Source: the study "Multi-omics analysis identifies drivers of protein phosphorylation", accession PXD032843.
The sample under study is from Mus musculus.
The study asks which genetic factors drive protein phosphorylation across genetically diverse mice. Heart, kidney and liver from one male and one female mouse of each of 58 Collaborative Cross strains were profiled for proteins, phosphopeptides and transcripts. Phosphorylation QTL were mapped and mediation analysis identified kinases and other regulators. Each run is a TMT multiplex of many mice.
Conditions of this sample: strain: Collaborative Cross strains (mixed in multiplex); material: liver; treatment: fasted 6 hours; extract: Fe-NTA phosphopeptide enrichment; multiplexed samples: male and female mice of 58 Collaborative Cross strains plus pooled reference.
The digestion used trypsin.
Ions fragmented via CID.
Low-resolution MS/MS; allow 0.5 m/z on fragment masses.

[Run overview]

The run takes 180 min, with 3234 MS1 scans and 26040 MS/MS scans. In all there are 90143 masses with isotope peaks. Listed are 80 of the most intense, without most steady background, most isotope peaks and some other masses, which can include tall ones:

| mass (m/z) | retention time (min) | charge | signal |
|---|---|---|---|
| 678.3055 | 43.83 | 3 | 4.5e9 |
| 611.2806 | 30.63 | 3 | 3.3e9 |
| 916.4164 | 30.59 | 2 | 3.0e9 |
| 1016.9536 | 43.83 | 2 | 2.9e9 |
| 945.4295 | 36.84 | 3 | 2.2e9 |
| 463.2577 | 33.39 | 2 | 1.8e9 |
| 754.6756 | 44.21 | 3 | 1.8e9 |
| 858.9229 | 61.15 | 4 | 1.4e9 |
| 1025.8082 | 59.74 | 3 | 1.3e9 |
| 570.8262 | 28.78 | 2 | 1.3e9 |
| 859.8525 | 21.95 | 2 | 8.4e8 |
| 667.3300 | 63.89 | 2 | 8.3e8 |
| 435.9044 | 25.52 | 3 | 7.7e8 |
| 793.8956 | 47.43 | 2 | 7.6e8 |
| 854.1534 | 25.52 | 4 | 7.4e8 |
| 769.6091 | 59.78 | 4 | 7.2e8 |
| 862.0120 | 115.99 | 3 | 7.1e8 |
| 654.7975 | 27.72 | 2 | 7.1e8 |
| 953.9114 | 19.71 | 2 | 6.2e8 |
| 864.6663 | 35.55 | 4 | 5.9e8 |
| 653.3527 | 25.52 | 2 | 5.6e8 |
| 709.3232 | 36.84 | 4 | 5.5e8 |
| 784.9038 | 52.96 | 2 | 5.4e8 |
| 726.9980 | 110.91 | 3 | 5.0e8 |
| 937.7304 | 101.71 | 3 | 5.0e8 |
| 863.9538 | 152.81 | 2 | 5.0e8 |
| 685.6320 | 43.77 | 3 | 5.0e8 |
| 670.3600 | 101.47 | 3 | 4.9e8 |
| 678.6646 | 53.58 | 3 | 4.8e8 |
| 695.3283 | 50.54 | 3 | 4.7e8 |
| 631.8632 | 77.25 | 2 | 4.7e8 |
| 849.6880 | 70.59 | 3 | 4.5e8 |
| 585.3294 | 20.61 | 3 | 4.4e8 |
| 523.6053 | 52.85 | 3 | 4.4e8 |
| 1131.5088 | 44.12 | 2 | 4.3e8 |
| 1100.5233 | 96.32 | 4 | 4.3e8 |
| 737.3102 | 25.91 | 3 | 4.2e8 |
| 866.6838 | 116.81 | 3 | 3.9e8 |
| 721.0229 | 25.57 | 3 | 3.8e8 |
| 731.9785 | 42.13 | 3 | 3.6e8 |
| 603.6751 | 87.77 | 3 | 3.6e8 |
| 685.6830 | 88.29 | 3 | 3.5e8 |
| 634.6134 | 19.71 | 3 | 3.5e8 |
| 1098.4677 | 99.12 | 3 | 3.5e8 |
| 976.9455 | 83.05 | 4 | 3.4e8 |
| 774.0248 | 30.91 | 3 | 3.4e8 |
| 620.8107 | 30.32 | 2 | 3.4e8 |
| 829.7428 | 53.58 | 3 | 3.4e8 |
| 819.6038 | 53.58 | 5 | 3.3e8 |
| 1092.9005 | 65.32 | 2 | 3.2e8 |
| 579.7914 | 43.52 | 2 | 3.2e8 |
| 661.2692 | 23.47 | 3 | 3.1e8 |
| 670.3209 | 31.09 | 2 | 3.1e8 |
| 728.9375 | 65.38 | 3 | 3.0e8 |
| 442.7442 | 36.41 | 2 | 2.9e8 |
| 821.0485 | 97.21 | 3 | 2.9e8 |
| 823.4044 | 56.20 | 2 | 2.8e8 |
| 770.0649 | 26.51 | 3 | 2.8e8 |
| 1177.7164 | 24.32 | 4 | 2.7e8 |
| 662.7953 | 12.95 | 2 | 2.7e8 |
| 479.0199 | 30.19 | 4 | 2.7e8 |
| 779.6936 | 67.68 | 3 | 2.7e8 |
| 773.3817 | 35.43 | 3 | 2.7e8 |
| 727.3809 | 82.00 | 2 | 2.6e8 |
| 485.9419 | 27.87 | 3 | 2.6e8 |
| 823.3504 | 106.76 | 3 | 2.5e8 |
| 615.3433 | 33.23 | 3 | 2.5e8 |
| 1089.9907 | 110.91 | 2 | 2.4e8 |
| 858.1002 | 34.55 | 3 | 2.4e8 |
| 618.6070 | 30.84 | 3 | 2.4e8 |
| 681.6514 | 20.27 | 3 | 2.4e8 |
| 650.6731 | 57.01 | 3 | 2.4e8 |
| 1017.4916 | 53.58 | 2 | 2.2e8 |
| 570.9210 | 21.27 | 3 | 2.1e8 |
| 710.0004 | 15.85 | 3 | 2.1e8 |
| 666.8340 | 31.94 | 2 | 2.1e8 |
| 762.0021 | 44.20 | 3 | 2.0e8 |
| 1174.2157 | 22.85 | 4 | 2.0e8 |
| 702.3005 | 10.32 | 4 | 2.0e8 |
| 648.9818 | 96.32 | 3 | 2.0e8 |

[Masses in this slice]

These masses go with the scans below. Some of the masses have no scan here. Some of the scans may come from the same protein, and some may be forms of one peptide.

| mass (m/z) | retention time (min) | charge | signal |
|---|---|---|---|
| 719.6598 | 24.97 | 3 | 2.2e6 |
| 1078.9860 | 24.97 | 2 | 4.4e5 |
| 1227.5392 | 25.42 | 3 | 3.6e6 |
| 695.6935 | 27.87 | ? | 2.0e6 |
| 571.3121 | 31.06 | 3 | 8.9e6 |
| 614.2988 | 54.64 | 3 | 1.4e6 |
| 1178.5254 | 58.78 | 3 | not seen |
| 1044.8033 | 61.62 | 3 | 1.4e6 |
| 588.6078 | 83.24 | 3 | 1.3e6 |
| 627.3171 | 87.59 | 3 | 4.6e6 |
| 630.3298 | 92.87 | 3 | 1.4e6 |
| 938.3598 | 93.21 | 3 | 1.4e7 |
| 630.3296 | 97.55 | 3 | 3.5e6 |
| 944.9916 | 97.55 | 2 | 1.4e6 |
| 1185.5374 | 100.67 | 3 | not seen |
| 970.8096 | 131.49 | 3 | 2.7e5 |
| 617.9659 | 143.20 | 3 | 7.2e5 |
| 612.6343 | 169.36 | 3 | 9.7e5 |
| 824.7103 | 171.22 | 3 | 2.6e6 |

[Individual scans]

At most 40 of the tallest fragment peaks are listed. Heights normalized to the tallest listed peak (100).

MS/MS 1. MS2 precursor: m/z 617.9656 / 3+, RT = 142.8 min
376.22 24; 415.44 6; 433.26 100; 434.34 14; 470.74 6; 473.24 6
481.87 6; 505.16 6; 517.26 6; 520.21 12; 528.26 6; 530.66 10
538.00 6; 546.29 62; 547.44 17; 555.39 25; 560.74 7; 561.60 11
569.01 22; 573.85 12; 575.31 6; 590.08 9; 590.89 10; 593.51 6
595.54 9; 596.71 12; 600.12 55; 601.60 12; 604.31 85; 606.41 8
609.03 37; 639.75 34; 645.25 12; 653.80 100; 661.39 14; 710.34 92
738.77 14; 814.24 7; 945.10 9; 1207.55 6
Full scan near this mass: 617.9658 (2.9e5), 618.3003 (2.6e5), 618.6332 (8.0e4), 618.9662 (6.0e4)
Peak assignments: 376.22: y(1) +K(+229.16); 433.26: y(2) +G; 546.29: y(3) +L; 520.21: y(7)++; 814.24: b(5); 473.24: b(6)++ +M; 530.66: b(7)++ +D; 1207.55: b(8) +M(+15.99); 604.31: b(8)++; 653.80: b(9)++ +V; 710.34: b(10)++ +L; 738.77: b(11)++ +G; 528.26: y(3)-H2O; 517.26: b(3)-H3PO4; 481.87: b(7)-H3PO4++; 661.39: b(10)-H3PO4++; 555.39: y(8)++ or b(8)-H3PO4++; 645.25: b(4)-H3PO4 or y(4); 434.34: y(2) 13C; 547.44: y(3) 13C
Best hit: (+229.16)-SMS(+79.97)QAMDM(+15.99)VLGK(+229.16) (60%); else (+229.16)-S(+79.97)MSQAMDM(+15.99)VLGK(+229.16) (35%)
Protein: Perilipin-5 (Plin5, Q8BVZ1)

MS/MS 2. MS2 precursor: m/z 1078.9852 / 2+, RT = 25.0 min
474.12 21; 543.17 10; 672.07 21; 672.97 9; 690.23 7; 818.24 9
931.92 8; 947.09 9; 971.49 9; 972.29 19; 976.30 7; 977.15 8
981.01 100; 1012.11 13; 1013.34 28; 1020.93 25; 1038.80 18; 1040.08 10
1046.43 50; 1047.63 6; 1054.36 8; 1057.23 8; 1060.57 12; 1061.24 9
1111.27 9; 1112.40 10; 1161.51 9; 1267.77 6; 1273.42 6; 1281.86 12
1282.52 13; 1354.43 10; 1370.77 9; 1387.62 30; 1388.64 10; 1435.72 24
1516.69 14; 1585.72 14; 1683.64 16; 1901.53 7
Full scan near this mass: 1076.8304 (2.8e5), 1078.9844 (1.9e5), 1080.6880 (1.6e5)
Peak assignments: 690.23: y(4); 818.24: y(5) +Q; 1046.43: y(7) +VE; 1161.51: y(8) +D; 1387.62: y(10) +PE; 1516.69: y(11) +E; 474.12: b(2) +(+229.16)-ED; 1111.27: b(7); 1273.42: y(9)-NH3; 1585.72: y(12)-H3PO4; 543.17: b(3)-H3PO4; 1013.34: b(7)-H3PO4; 1112.40: b(8)-H3PO4; 1683.64: y(12) or b(13)-H3PO4; 1388.64: y(10) 13C
Best hit: (+229.16)-EDS(+79.97)EPEDVEQGQEK(+229.16) (99%)
Protein: Midasin (Mdn1, A2ANY6)

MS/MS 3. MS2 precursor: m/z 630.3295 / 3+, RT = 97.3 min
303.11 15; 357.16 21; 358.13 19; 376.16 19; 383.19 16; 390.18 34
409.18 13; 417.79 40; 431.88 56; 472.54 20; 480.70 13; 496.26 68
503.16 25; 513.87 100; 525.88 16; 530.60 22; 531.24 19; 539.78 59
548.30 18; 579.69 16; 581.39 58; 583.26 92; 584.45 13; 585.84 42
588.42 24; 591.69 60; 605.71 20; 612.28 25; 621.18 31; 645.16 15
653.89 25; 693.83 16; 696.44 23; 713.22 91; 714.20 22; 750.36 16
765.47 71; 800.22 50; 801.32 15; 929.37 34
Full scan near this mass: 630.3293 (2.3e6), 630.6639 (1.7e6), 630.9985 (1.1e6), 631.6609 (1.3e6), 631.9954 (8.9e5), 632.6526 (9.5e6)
Peak assignments: 303.11: y(3) +GAR; 390.18: y(4) +S; 503.16: y(5) +L; 713.22: y(7) +PL; 357.16: y(7)++; 800.22: y(8) +S; 929.37: y(9) +E; 513.87: y(10)++ +P; 653.89: y(12)++ +LS(+79.97); 583.26: b(4); 696.44: b(5) +L; 693.83: b(11)++; 750.36: b(12)++ +L; 548.30: y(11)-H3PO4++; 496.26: b(8)-H3PO4++; 539.78: b(9)-H3PO4++; 579.69: b(9)-H2O++; 584.45: b(4) 13C; 714.20: y(7) 13C; 801.32: y(8) 13C
Best hit: (+229.16)-GAPQLS(+79.97)PESPLLSGAR (99%)
Protein: Max-like protein X (Mlx, A2BFB0)

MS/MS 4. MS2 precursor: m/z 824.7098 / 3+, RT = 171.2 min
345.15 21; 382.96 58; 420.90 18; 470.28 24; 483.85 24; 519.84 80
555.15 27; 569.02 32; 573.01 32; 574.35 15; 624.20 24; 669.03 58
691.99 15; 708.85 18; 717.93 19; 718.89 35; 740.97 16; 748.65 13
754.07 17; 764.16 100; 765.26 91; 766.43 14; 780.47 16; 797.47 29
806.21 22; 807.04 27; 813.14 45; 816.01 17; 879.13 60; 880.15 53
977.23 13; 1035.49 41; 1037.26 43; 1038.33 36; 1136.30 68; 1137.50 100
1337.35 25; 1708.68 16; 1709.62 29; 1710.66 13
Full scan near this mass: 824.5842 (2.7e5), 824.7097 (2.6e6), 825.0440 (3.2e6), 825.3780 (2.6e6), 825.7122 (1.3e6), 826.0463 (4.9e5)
Peak assignments: 764.16: y(6); 382.96: y(6)++; 879.13: y(7) +D; 669.03: y(12)++; 717.93: y(13)++ +V; 754.07: y(14)++ +A; 345.15: b(1) +(+229.16)-D; 555.15: b(3) +PL; 1037.26: b(7); 1136.30: b(8) +V; 740.97: b(12)++; 797.47: b(13)++ +L; 1708.68: b(14) +D; 977.23: b(16)++ +PF; 624.20: b(4)-H3PO4; 470.28: b(7)-H3PO4++; 691.99: b(12)-H3PO4++; 748.65: b(13)-H3PO4++; 806.21: b(14)-H3PO4++; 519.84: y(4) or b(8)-H3PO4++; 1038.33: b(7) 13C
Best hit: (+229.16)-DPLS(+79.97)PFAVGGDDLDPFGC(+57.02)QR (90%)
Protein: Proteasome inhibitor PI31 subunit (Psmf1, Q8BHL8)

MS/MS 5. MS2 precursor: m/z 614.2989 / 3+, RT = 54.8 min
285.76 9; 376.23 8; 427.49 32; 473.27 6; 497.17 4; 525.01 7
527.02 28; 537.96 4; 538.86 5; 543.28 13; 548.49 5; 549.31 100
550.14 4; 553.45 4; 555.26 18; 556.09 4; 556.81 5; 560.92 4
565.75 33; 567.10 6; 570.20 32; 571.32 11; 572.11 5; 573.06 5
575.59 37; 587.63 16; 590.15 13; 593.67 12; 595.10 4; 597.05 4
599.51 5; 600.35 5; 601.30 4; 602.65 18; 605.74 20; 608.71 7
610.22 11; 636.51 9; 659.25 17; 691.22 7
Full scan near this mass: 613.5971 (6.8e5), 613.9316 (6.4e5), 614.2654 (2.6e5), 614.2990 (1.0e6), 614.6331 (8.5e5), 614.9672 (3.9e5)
Peak assignments: 376.23: y(1) +K(+229.16); 473.27: y(2) +P; 570.20: y(3) +P; 285.76: y(3)++; 527.02: y(7)++; 610.22: y(8)++ +S(+79.97); 659.25: y(9)++ +P; 525.01: b(3) +(+229.16)-GAS(+79.97); 636.51: b(9)++; 691.22: b(5)-H3PO4; 587.63: b(9)-H3PO4++; 497.17: a(3); 571.32: y(3) 13C
Best hit: (+229.16)-GAS(+79.97)PS(+79.97)PTFHPPK(+229.16) (90%)
Protein: Perilipin-5 (Plin5, Q8BVZ1)

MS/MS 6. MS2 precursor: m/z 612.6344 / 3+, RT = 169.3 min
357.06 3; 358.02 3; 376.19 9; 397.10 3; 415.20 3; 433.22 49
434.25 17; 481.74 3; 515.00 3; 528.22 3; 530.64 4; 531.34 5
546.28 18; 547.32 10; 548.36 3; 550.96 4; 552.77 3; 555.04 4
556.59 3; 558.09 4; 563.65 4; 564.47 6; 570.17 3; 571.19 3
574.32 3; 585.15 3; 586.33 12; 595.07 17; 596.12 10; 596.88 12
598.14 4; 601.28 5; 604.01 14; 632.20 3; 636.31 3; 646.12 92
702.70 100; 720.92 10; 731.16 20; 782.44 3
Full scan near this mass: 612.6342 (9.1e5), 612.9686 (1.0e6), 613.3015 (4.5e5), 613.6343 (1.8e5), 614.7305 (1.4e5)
Peak assignments: 376.19: y(1) +K(+229.16); 433.22: y(2) +G; 546.28: y(3) +L; 397.10: b(1) +(+229.16)-S(+79.97); 646.12: b(9)++; 702.70: b(10)++ +L; 731.16: b(11)++ +G; 481.74: b(7)-H3PO4++; 596.88: b(9)-H3PO4++; 434.25: y(2) 13C
Best hit: (+229.16)-S(+79.97)MSQAMDMVLGK(+229.16) (60%); else (+229.16)-SMS(+79.97)QAMDMVLGK(+229.16) (40%)
Protein: Perilipin-5 (Plin5, Q8BVZ1)

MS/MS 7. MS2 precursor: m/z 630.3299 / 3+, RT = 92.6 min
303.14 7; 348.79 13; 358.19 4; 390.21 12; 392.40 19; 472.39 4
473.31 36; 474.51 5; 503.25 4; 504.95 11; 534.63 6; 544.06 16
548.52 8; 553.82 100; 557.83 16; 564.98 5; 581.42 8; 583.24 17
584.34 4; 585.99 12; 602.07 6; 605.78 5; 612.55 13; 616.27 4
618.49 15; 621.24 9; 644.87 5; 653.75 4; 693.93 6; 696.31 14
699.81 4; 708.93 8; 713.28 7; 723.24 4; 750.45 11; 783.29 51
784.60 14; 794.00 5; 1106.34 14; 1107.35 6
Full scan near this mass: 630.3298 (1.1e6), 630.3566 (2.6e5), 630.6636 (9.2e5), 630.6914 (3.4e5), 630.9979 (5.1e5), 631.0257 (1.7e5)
Same precursor as scan 3, but 5 min earlier. A modification may sit on another residue here, which would move the fragments between the two sites. Shared peaks include that scan's b(5), b(11)++, b(12)++, y(3), y(4), y(5), y(7) and y(12)++.
Peak assignments: 303.14: y(3) +GAR; 390.21: y(4) +S; 503.25: y(5) +L; 616.27: y(6) +L; 713.28: y(7) +P; 1106.34: y(10) +PES(+79.97); 553.82: y(10)++; 653.75: y(12)++ +LS; 358.19: b(2) +(+229.16)-GA; 583.24: b(4) +PQ; 696.31: b(5) +L; 348.79: b(5)++; 783.29: b(6) +S; 693.93: b(11)++; 750.45: b(12)++ +L; 794.00: b(13)++ +S; 548.52: y(11)-H3PO4++; 708.93: y(13)-H2O++; 584.34: b(4) 13C; 1107.35: y(10) 13C
Best hit: (+229.16)-GAPQLSPES(+79.97)PLLSGAR (99%)
Protein: Max-like protein X (Mlx, A2BFB0)

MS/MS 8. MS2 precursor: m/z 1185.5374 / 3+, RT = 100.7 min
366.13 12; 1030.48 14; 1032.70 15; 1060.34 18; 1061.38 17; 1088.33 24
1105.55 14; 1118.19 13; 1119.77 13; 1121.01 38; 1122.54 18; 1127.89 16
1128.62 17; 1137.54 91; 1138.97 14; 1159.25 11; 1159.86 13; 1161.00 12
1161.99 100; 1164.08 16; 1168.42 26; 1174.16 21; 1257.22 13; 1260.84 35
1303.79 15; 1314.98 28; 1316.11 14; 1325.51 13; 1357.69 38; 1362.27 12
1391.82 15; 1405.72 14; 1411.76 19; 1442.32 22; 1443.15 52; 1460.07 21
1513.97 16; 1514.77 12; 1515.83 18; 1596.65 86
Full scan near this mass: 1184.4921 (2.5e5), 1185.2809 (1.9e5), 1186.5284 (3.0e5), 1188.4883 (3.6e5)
Peak assignments: no assignments
Best hit: unidentified

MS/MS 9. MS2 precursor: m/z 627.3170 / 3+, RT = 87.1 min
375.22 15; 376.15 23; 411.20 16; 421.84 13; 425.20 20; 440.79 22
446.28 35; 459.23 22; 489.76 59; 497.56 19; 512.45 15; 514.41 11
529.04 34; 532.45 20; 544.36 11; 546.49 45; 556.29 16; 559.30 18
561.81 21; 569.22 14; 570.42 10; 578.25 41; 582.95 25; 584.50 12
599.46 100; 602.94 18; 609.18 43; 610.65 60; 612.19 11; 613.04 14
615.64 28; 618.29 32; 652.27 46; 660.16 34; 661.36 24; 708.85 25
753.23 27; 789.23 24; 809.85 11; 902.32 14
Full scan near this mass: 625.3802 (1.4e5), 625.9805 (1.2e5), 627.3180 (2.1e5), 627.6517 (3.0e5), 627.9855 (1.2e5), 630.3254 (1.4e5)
Peak assignments: 375.22: y(3) +LSR; 446.28: y(4) +A; 559.30: y(5) +L; 660.16: y(6) +T; 789.23: y(7) +E; 902.32: y(8) +L; 425.20: b(5)++; 489.76: b(6)++ +E; 546.49: b(7)++ +L; 610.65: b(8)++ +E; 753.23: b(11)++ +TLA; 809.85: b(12)++ +L; 440.79: b(6)-H3PO4++; 561.81: b(8)-H3PO4++; 612.19: b(9)-H3PO4++; 708.85: b(10)-H2O++; 652.27: b(4)-H3PO4 or b(9)-H2O++
Best hit: (+229.16)-SHS(+79.97)EVELETLALSR (55%); else (+229.16)-S(+79.97)HSEVELETLALSR (45%)
Protein: Perilipin-5 (Plin5, Q8BVZ1)

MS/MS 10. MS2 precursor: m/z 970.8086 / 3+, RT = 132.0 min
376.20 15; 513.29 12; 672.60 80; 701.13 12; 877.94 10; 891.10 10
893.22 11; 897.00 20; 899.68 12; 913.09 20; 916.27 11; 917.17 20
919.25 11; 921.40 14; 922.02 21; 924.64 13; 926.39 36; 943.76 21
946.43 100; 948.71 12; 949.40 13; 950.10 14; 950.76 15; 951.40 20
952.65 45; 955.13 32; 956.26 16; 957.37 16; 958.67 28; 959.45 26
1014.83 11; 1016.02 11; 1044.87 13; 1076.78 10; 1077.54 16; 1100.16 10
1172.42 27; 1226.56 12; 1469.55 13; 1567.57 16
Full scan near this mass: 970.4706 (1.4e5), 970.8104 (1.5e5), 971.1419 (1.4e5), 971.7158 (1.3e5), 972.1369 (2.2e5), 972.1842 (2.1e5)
Peak assignments: 376.20: y(1) +K(+229.16); 513.29: y(2) +H; 1076.78: y(7); 672.60: y(10)++ +PGL; 1226.56: y(19)++; 877.94: y(14)-H3PO4++
Best hit: (+229.16)-VEYAYSDNS(+79.97)LDPGLFVESTHK(+229.16) with an M+1 precursor (60%); else (+229.16)-VEYAYS(+79.97)DNSLDPGLFVESTHK(+229.16) with an M+1 precursor (15%); else another sequence or form (25%)
Protein: Max-like protein X (Mlx, A2BFB0), if the peptide is right

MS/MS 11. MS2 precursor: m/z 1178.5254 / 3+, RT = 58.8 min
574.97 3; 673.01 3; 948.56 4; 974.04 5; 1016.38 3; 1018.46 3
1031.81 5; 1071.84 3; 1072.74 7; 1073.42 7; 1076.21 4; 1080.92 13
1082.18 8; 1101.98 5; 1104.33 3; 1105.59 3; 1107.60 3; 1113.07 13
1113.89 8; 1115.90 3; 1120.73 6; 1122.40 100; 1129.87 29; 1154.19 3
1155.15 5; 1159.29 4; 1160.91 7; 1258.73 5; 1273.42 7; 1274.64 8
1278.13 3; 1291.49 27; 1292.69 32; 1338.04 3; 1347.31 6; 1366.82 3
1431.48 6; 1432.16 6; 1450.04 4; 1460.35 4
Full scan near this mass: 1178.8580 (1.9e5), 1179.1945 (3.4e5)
Peak assignments: 1016.38: y(14)++; 1122.40: y(16)++ +PN; 1258.73: y(19)++ +SSV; 1460.35: y(24)++; 1018.46: b(9); 1105.59: b(10) +S; 1291.49: b(12) +SV; 1113.07: y(16)-H2O++; 1274.64: b(12)-NH3
Best hit: (+229.16)-ANSIGSTSASSVPNTDDEDSDYQQES(+79.97)YK(+229.16) (45%); else (+229.16)-ANSIGSTSASSVPNTDDEDS(+79.97)DYQQESYK(+229.16) (20%); else (+229.16)-ANSIGSTSASSVPNT(+79.97)DDEDSDYQQESYK(+229.16) (10%); else (+229.16)-ANSIGSTSASSVPNTDDEDSDY(+79.97)QQESYK(+229.16) (5%); else another sequence or form (20%)
Protein: Max-like protein X (Mlx, A2BFB0), if the peptide is right

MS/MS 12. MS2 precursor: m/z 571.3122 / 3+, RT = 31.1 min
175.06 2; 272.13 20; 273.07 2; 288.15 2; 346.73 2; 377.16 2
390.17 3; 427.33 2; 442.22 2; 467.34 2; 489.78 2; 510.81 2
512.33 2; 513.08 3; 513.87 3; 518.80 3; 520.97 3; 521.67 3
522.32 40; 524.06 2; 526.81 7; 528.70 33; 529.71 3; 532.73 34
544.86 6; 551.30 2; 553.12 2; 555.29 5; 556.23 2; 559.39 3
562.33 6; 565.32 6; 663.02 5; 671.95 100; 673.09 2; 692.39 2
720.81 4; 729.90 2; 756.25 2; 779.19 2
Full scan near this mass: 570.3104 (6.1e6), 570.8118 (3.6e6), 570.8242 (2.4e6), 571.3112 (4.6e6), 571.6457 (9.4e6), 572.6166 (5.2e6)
Peak assignments: 175.06: y(1) +R; 272.13: y(2) +P; 555.29: b(3) +(+229.16)-VLL; 671.95: b(11)-H3PO4++; 556.23: b(3) 13C
Best hit: (+229.16)-VLLHSPGRPSS(+79.97)PR (90%)
Protein: PDZ and LIM domain protein 2 (Pdlim2, Q8R1G6)

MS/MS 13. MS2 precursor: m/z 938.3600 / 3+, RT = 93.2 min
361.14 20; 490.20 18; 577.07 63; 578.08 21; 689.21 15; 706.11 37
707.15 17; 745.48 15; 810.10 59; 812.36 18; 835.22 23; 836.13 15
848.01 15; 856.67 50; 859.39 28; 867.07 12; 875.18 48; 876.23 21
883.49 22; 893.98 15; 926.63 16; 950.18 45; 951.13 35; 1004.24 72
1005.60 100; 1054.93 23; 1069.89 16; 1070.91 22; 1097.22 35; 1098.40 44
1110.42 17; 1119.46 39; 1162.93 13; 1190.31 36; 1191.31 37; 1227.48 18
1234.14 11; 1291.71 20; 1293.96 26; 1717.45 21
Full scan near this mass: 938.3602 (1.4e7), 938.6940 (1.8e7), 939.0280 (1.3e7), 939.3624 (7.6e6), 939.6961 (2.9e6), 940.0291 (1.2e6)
Peak assignments: 361.14: y(3) +EGR; 490.20: y(4) +E; 577.07: y(5) +S; 706.11: y(6) +E; 835.22: y(7) +E; 950.18: y(8) +D; 1097.22: y(9) +F; 812.36: y(13)++; 689.21: b(5); 875.18: b(6) +W; 1004.24: b(7) +E; 1190.31: b(8) +W; 1291.71: b(19)++; 856.67: y(14)-H3PO4++; 1070.91: y(18)-H3PO4++; 745.48: b(11)-H3PO4++; 810.10: b(12)-H3PO4++; 883.49: b(13)-H3PO4++; 1005.60: b(15)-H3PO4++; 1069.89: b(16)-H3PO4++; 578.08: y(5) 13C; 707.15: y(6) 13C; 836.13: y(7) 13C; 876.23: b(6) 13C
Best hit: (+229.16)-TEDGGWEWS(+79.97)DDEFDEESEEGR (99%)
Protein: Serine/threonine-protein kinase OSR1 (Oxsr1, Q6P9R2)

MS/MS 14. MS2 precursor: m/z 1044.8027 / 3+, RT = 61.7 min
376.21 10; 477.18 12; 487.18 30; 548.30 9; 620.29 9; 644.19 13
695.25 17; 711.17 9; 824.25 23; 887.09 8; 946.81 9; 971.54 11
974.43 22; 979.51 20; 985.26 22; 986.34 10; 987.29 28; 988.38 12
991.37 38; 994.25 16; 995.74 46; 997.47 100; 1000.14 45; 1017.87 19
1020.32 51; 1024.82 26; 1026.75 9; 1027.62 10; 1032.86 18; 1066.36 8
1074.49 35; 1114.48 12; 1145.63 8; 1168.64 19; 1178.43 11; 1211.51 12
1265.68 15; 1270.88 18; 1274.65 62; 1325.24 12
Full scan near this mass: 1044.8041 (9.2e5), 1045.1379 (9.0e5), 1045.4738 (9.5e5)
Peak assignments: 376.21: y(1) +K(+229.16); 477.18: y(2) +T; 548.30: y(3) +A; 695.25: y(4) +F; 824.25: y(5) +E; 987.29: y(6) +Y; 620.29: y(8)++ +DH; 1074.49: y(18)++; 1274.65: y(22)++; 985.26: b(7); 487.18: b(3)-H3PO4; 995.74: b(18)-H2O++; 1024.82: b(19)-H3PO4++; 974.43: y(16)++ or b(8)-H3PO4; 986.34: b(7) 13C; 988.38: y(6) 13C
Best hit: (+229.16)-STS(+79.97)PTSDSISSSSSSADDHYEFATK(+229.16) (60%); else (+229.16)-S(+79.97)TSPTSDSISSSSSSADDHYEFATK(+229.16) (15%); else (+229.16)-ST(+79.97)SPTSDSISSSSSSADDHYEFATK(+229.16) (5%); else another sequence or form (20%)
Protein: Forkhead box protein N3 (Foxn3, Q499D0), if the peptide is right

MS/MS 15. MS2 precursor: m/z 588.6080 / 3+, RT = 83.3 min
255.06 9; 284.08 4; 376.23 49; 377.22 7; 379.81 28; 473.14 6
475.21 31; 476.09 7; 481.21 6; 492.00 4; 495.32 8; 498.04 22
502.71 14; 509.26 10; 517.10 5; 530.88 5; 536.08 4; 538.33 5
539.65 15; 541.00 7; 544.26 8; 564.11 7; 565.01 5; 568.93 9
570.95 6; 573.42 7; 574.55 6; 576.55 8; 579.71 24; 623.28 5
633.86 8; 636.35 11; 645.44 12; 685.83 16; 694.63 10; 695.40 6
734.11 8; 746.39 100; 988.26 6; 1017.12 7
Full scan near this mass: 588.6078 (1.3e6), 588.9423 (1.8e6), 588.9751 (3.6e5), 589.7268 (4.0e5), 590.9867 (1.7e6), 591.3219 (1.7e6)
Peak assignments: 376.23: y(1) +K(+229.16); 475.21: y(2) +V; 379.81: y(4)++ +PW; 633.86: y(8)++; 746.39: y(11)++ +PGA; 498.04: b(5); 694.63: b(12)++; 255.06: b(2)-H2O; 284.08: b(6)-H3PO4++; 988.26: b(9)-H2O; 636.35: b(11)-H2O++; 685.83: b(12)-H2O++; 645.44: b(11)++ or b(12)-H3PO4++; 377.22: y(1) 13C; 476.09: y(2) 13C
Best hit: (+42.01)-TEPGAS(+79.97)PEDPWVK(+229.16) (90%)
Protein: Max-like protein X (Mlx, A2BFB0)

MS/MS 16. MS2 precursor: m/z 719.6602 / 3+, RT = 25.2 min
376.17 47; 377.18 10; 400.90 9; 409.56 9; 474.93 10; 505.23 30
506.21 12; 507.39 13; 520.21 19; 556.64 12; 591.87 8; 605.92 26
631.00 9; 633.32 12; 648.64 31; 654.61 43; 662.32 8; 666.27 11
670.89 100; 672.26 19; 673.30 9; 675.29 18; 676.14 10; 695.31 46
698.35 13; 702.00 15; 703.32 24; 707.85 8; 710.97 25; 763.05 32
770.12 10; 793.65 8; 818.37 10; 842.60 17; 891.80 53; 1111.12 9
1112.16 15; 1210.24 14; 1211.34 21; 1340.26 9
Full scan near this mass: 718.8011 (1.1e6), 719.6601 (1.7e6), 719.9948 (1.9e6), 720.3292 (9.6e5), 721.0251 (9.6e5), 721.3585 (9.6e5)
Peak assignments: 376.17: y(1) +K(+229.16); 505.23: y(2) +E; 633.32: y(3) +Q; 818.37: y(5) +QG; 409.56: y(5)++; 770.12: b(4); 1210.24: b(8); 605.92: b(8)++; 763.05: b(11)++ +EQG; 891.80: b(13)++ +QE; 793.65: y(12)-H3PO4++; 507.39: b(7)-H3PO4++; 556.64: b(8)-H3PO4++ or b(7)++; 672.26: b(4)-H3PO4 or y(4)-H2O; 842.60: y(12)++ or b(13)-H3PO4++; 377.18: y(1) 13C; 506.21: y(2) 13C
Best hit: (+229.16)-EDS(+79.97)EPEDVEQGQEK(+229.16) (99%)
Protein: Midasin (Mdn1, A2ANY6)

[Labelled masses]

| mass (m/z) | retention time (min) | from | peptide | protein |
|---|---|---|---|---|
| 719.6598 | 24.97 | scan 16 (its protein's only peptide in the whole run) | (+229.16)-EDS(+79.97)EPEDVEQGQEK(+229.16) | Mdn1 (rests on one peptide) |
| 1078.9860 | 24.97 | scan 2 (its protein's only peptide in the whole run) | (+229.16)-EDS(+79.97)EPEDVEQGQEK(+229.16) | Mdn1 (rests on one peptide) |
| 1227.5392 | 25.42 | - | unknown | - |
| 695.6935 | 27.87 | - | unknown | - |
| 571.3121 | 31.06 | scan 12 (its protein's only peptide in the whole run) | (+229.16)-VLLHSPGRPSS(+79.97)PR | Pdlim2 (rests on one peptide) |
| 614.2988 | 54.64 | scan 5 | (+229.16)-GAS(+79.97)PS(+79.97)PTFHPPK(+229.16) | Plin5 |
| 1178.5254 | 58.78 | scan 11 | (+229.16)-ANSIGSTSASSVPNTDDEDSDYQQES(+79.97)YK(+229.16) (only a guess) | Mlx, if the peptide is right |
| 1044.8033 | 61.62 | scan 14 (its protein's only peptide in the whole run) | (+229.16)-STS(+79.97)PTSDSISSSSSSADDHYEFATK(+229.16) (uncertain) | Foxn3, if the peptide is right (rests on one peptide) |
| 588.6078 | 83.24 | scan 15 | (+42.01)-TEPGAS(+79.97)PEDPWVK(+229.16) | Mlx |
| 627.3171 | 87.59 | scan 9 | (+229.16)-SHS(+79.97)EVELETLALSR (site uncertain) | Plin5 |
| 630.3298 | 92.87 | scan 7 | (+229.16)-GAPQLSPES(+79.97)PLLSGAR | Mlx |
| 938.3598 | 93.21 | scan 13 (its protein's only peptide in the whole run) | (+229.16)-TEDGGWEWS(+79.97)DDEFDEESEEGR | Oxsr1 (rests on one peptide) |
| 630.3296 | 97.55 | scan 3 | (+229.16)-GAPQLS(+79.97)PESPLLSGAR | Mlx |
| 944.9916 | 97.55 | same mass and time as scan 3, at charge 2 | (+229.16)-GAPQLS(+79.97)PESPLLSGAR | Mlx |
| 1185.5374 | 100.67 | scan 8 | unknown | - |
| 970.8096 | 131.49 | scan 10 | (+229.16)-VEYAYSDNS(+79.97)LDPGLFVESTHK(+229.16) with an M+1 precursor (uncertain) | Mlx, if the peptide is right |
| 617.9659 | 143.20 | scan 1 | (+229.16)-SMS(+79.97)QAMDM(+15.99)VLGK(+229.16) (site uncertain) | Plin5 |
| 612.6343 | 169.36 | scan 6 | (+229.16)-S(+79.97)MSQAMDMVLGK(+229.16) (site uncertain) | Plin5 |
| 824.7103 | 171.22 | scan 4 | (+229.16)-DPLS(+79.97)PFAVGGDDLDPFGC(+57.02)QR | Psmf1 |

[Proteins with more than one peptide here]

- Scans 1, 5, 6 and 9: 3 peptides of Perilipin-5 (Plin5, Q8BVZ1). These scans cover residues 161-172, 262-273 and 290-303 of its 463 residues.
- Scans 3, 7 and 15: 2 peptides of Max-like protein X (Mlx, A2BFB0). These scans cover residues 2-14 and 40-55 of its 298 residues. Scans 10 and 11 may belong here too.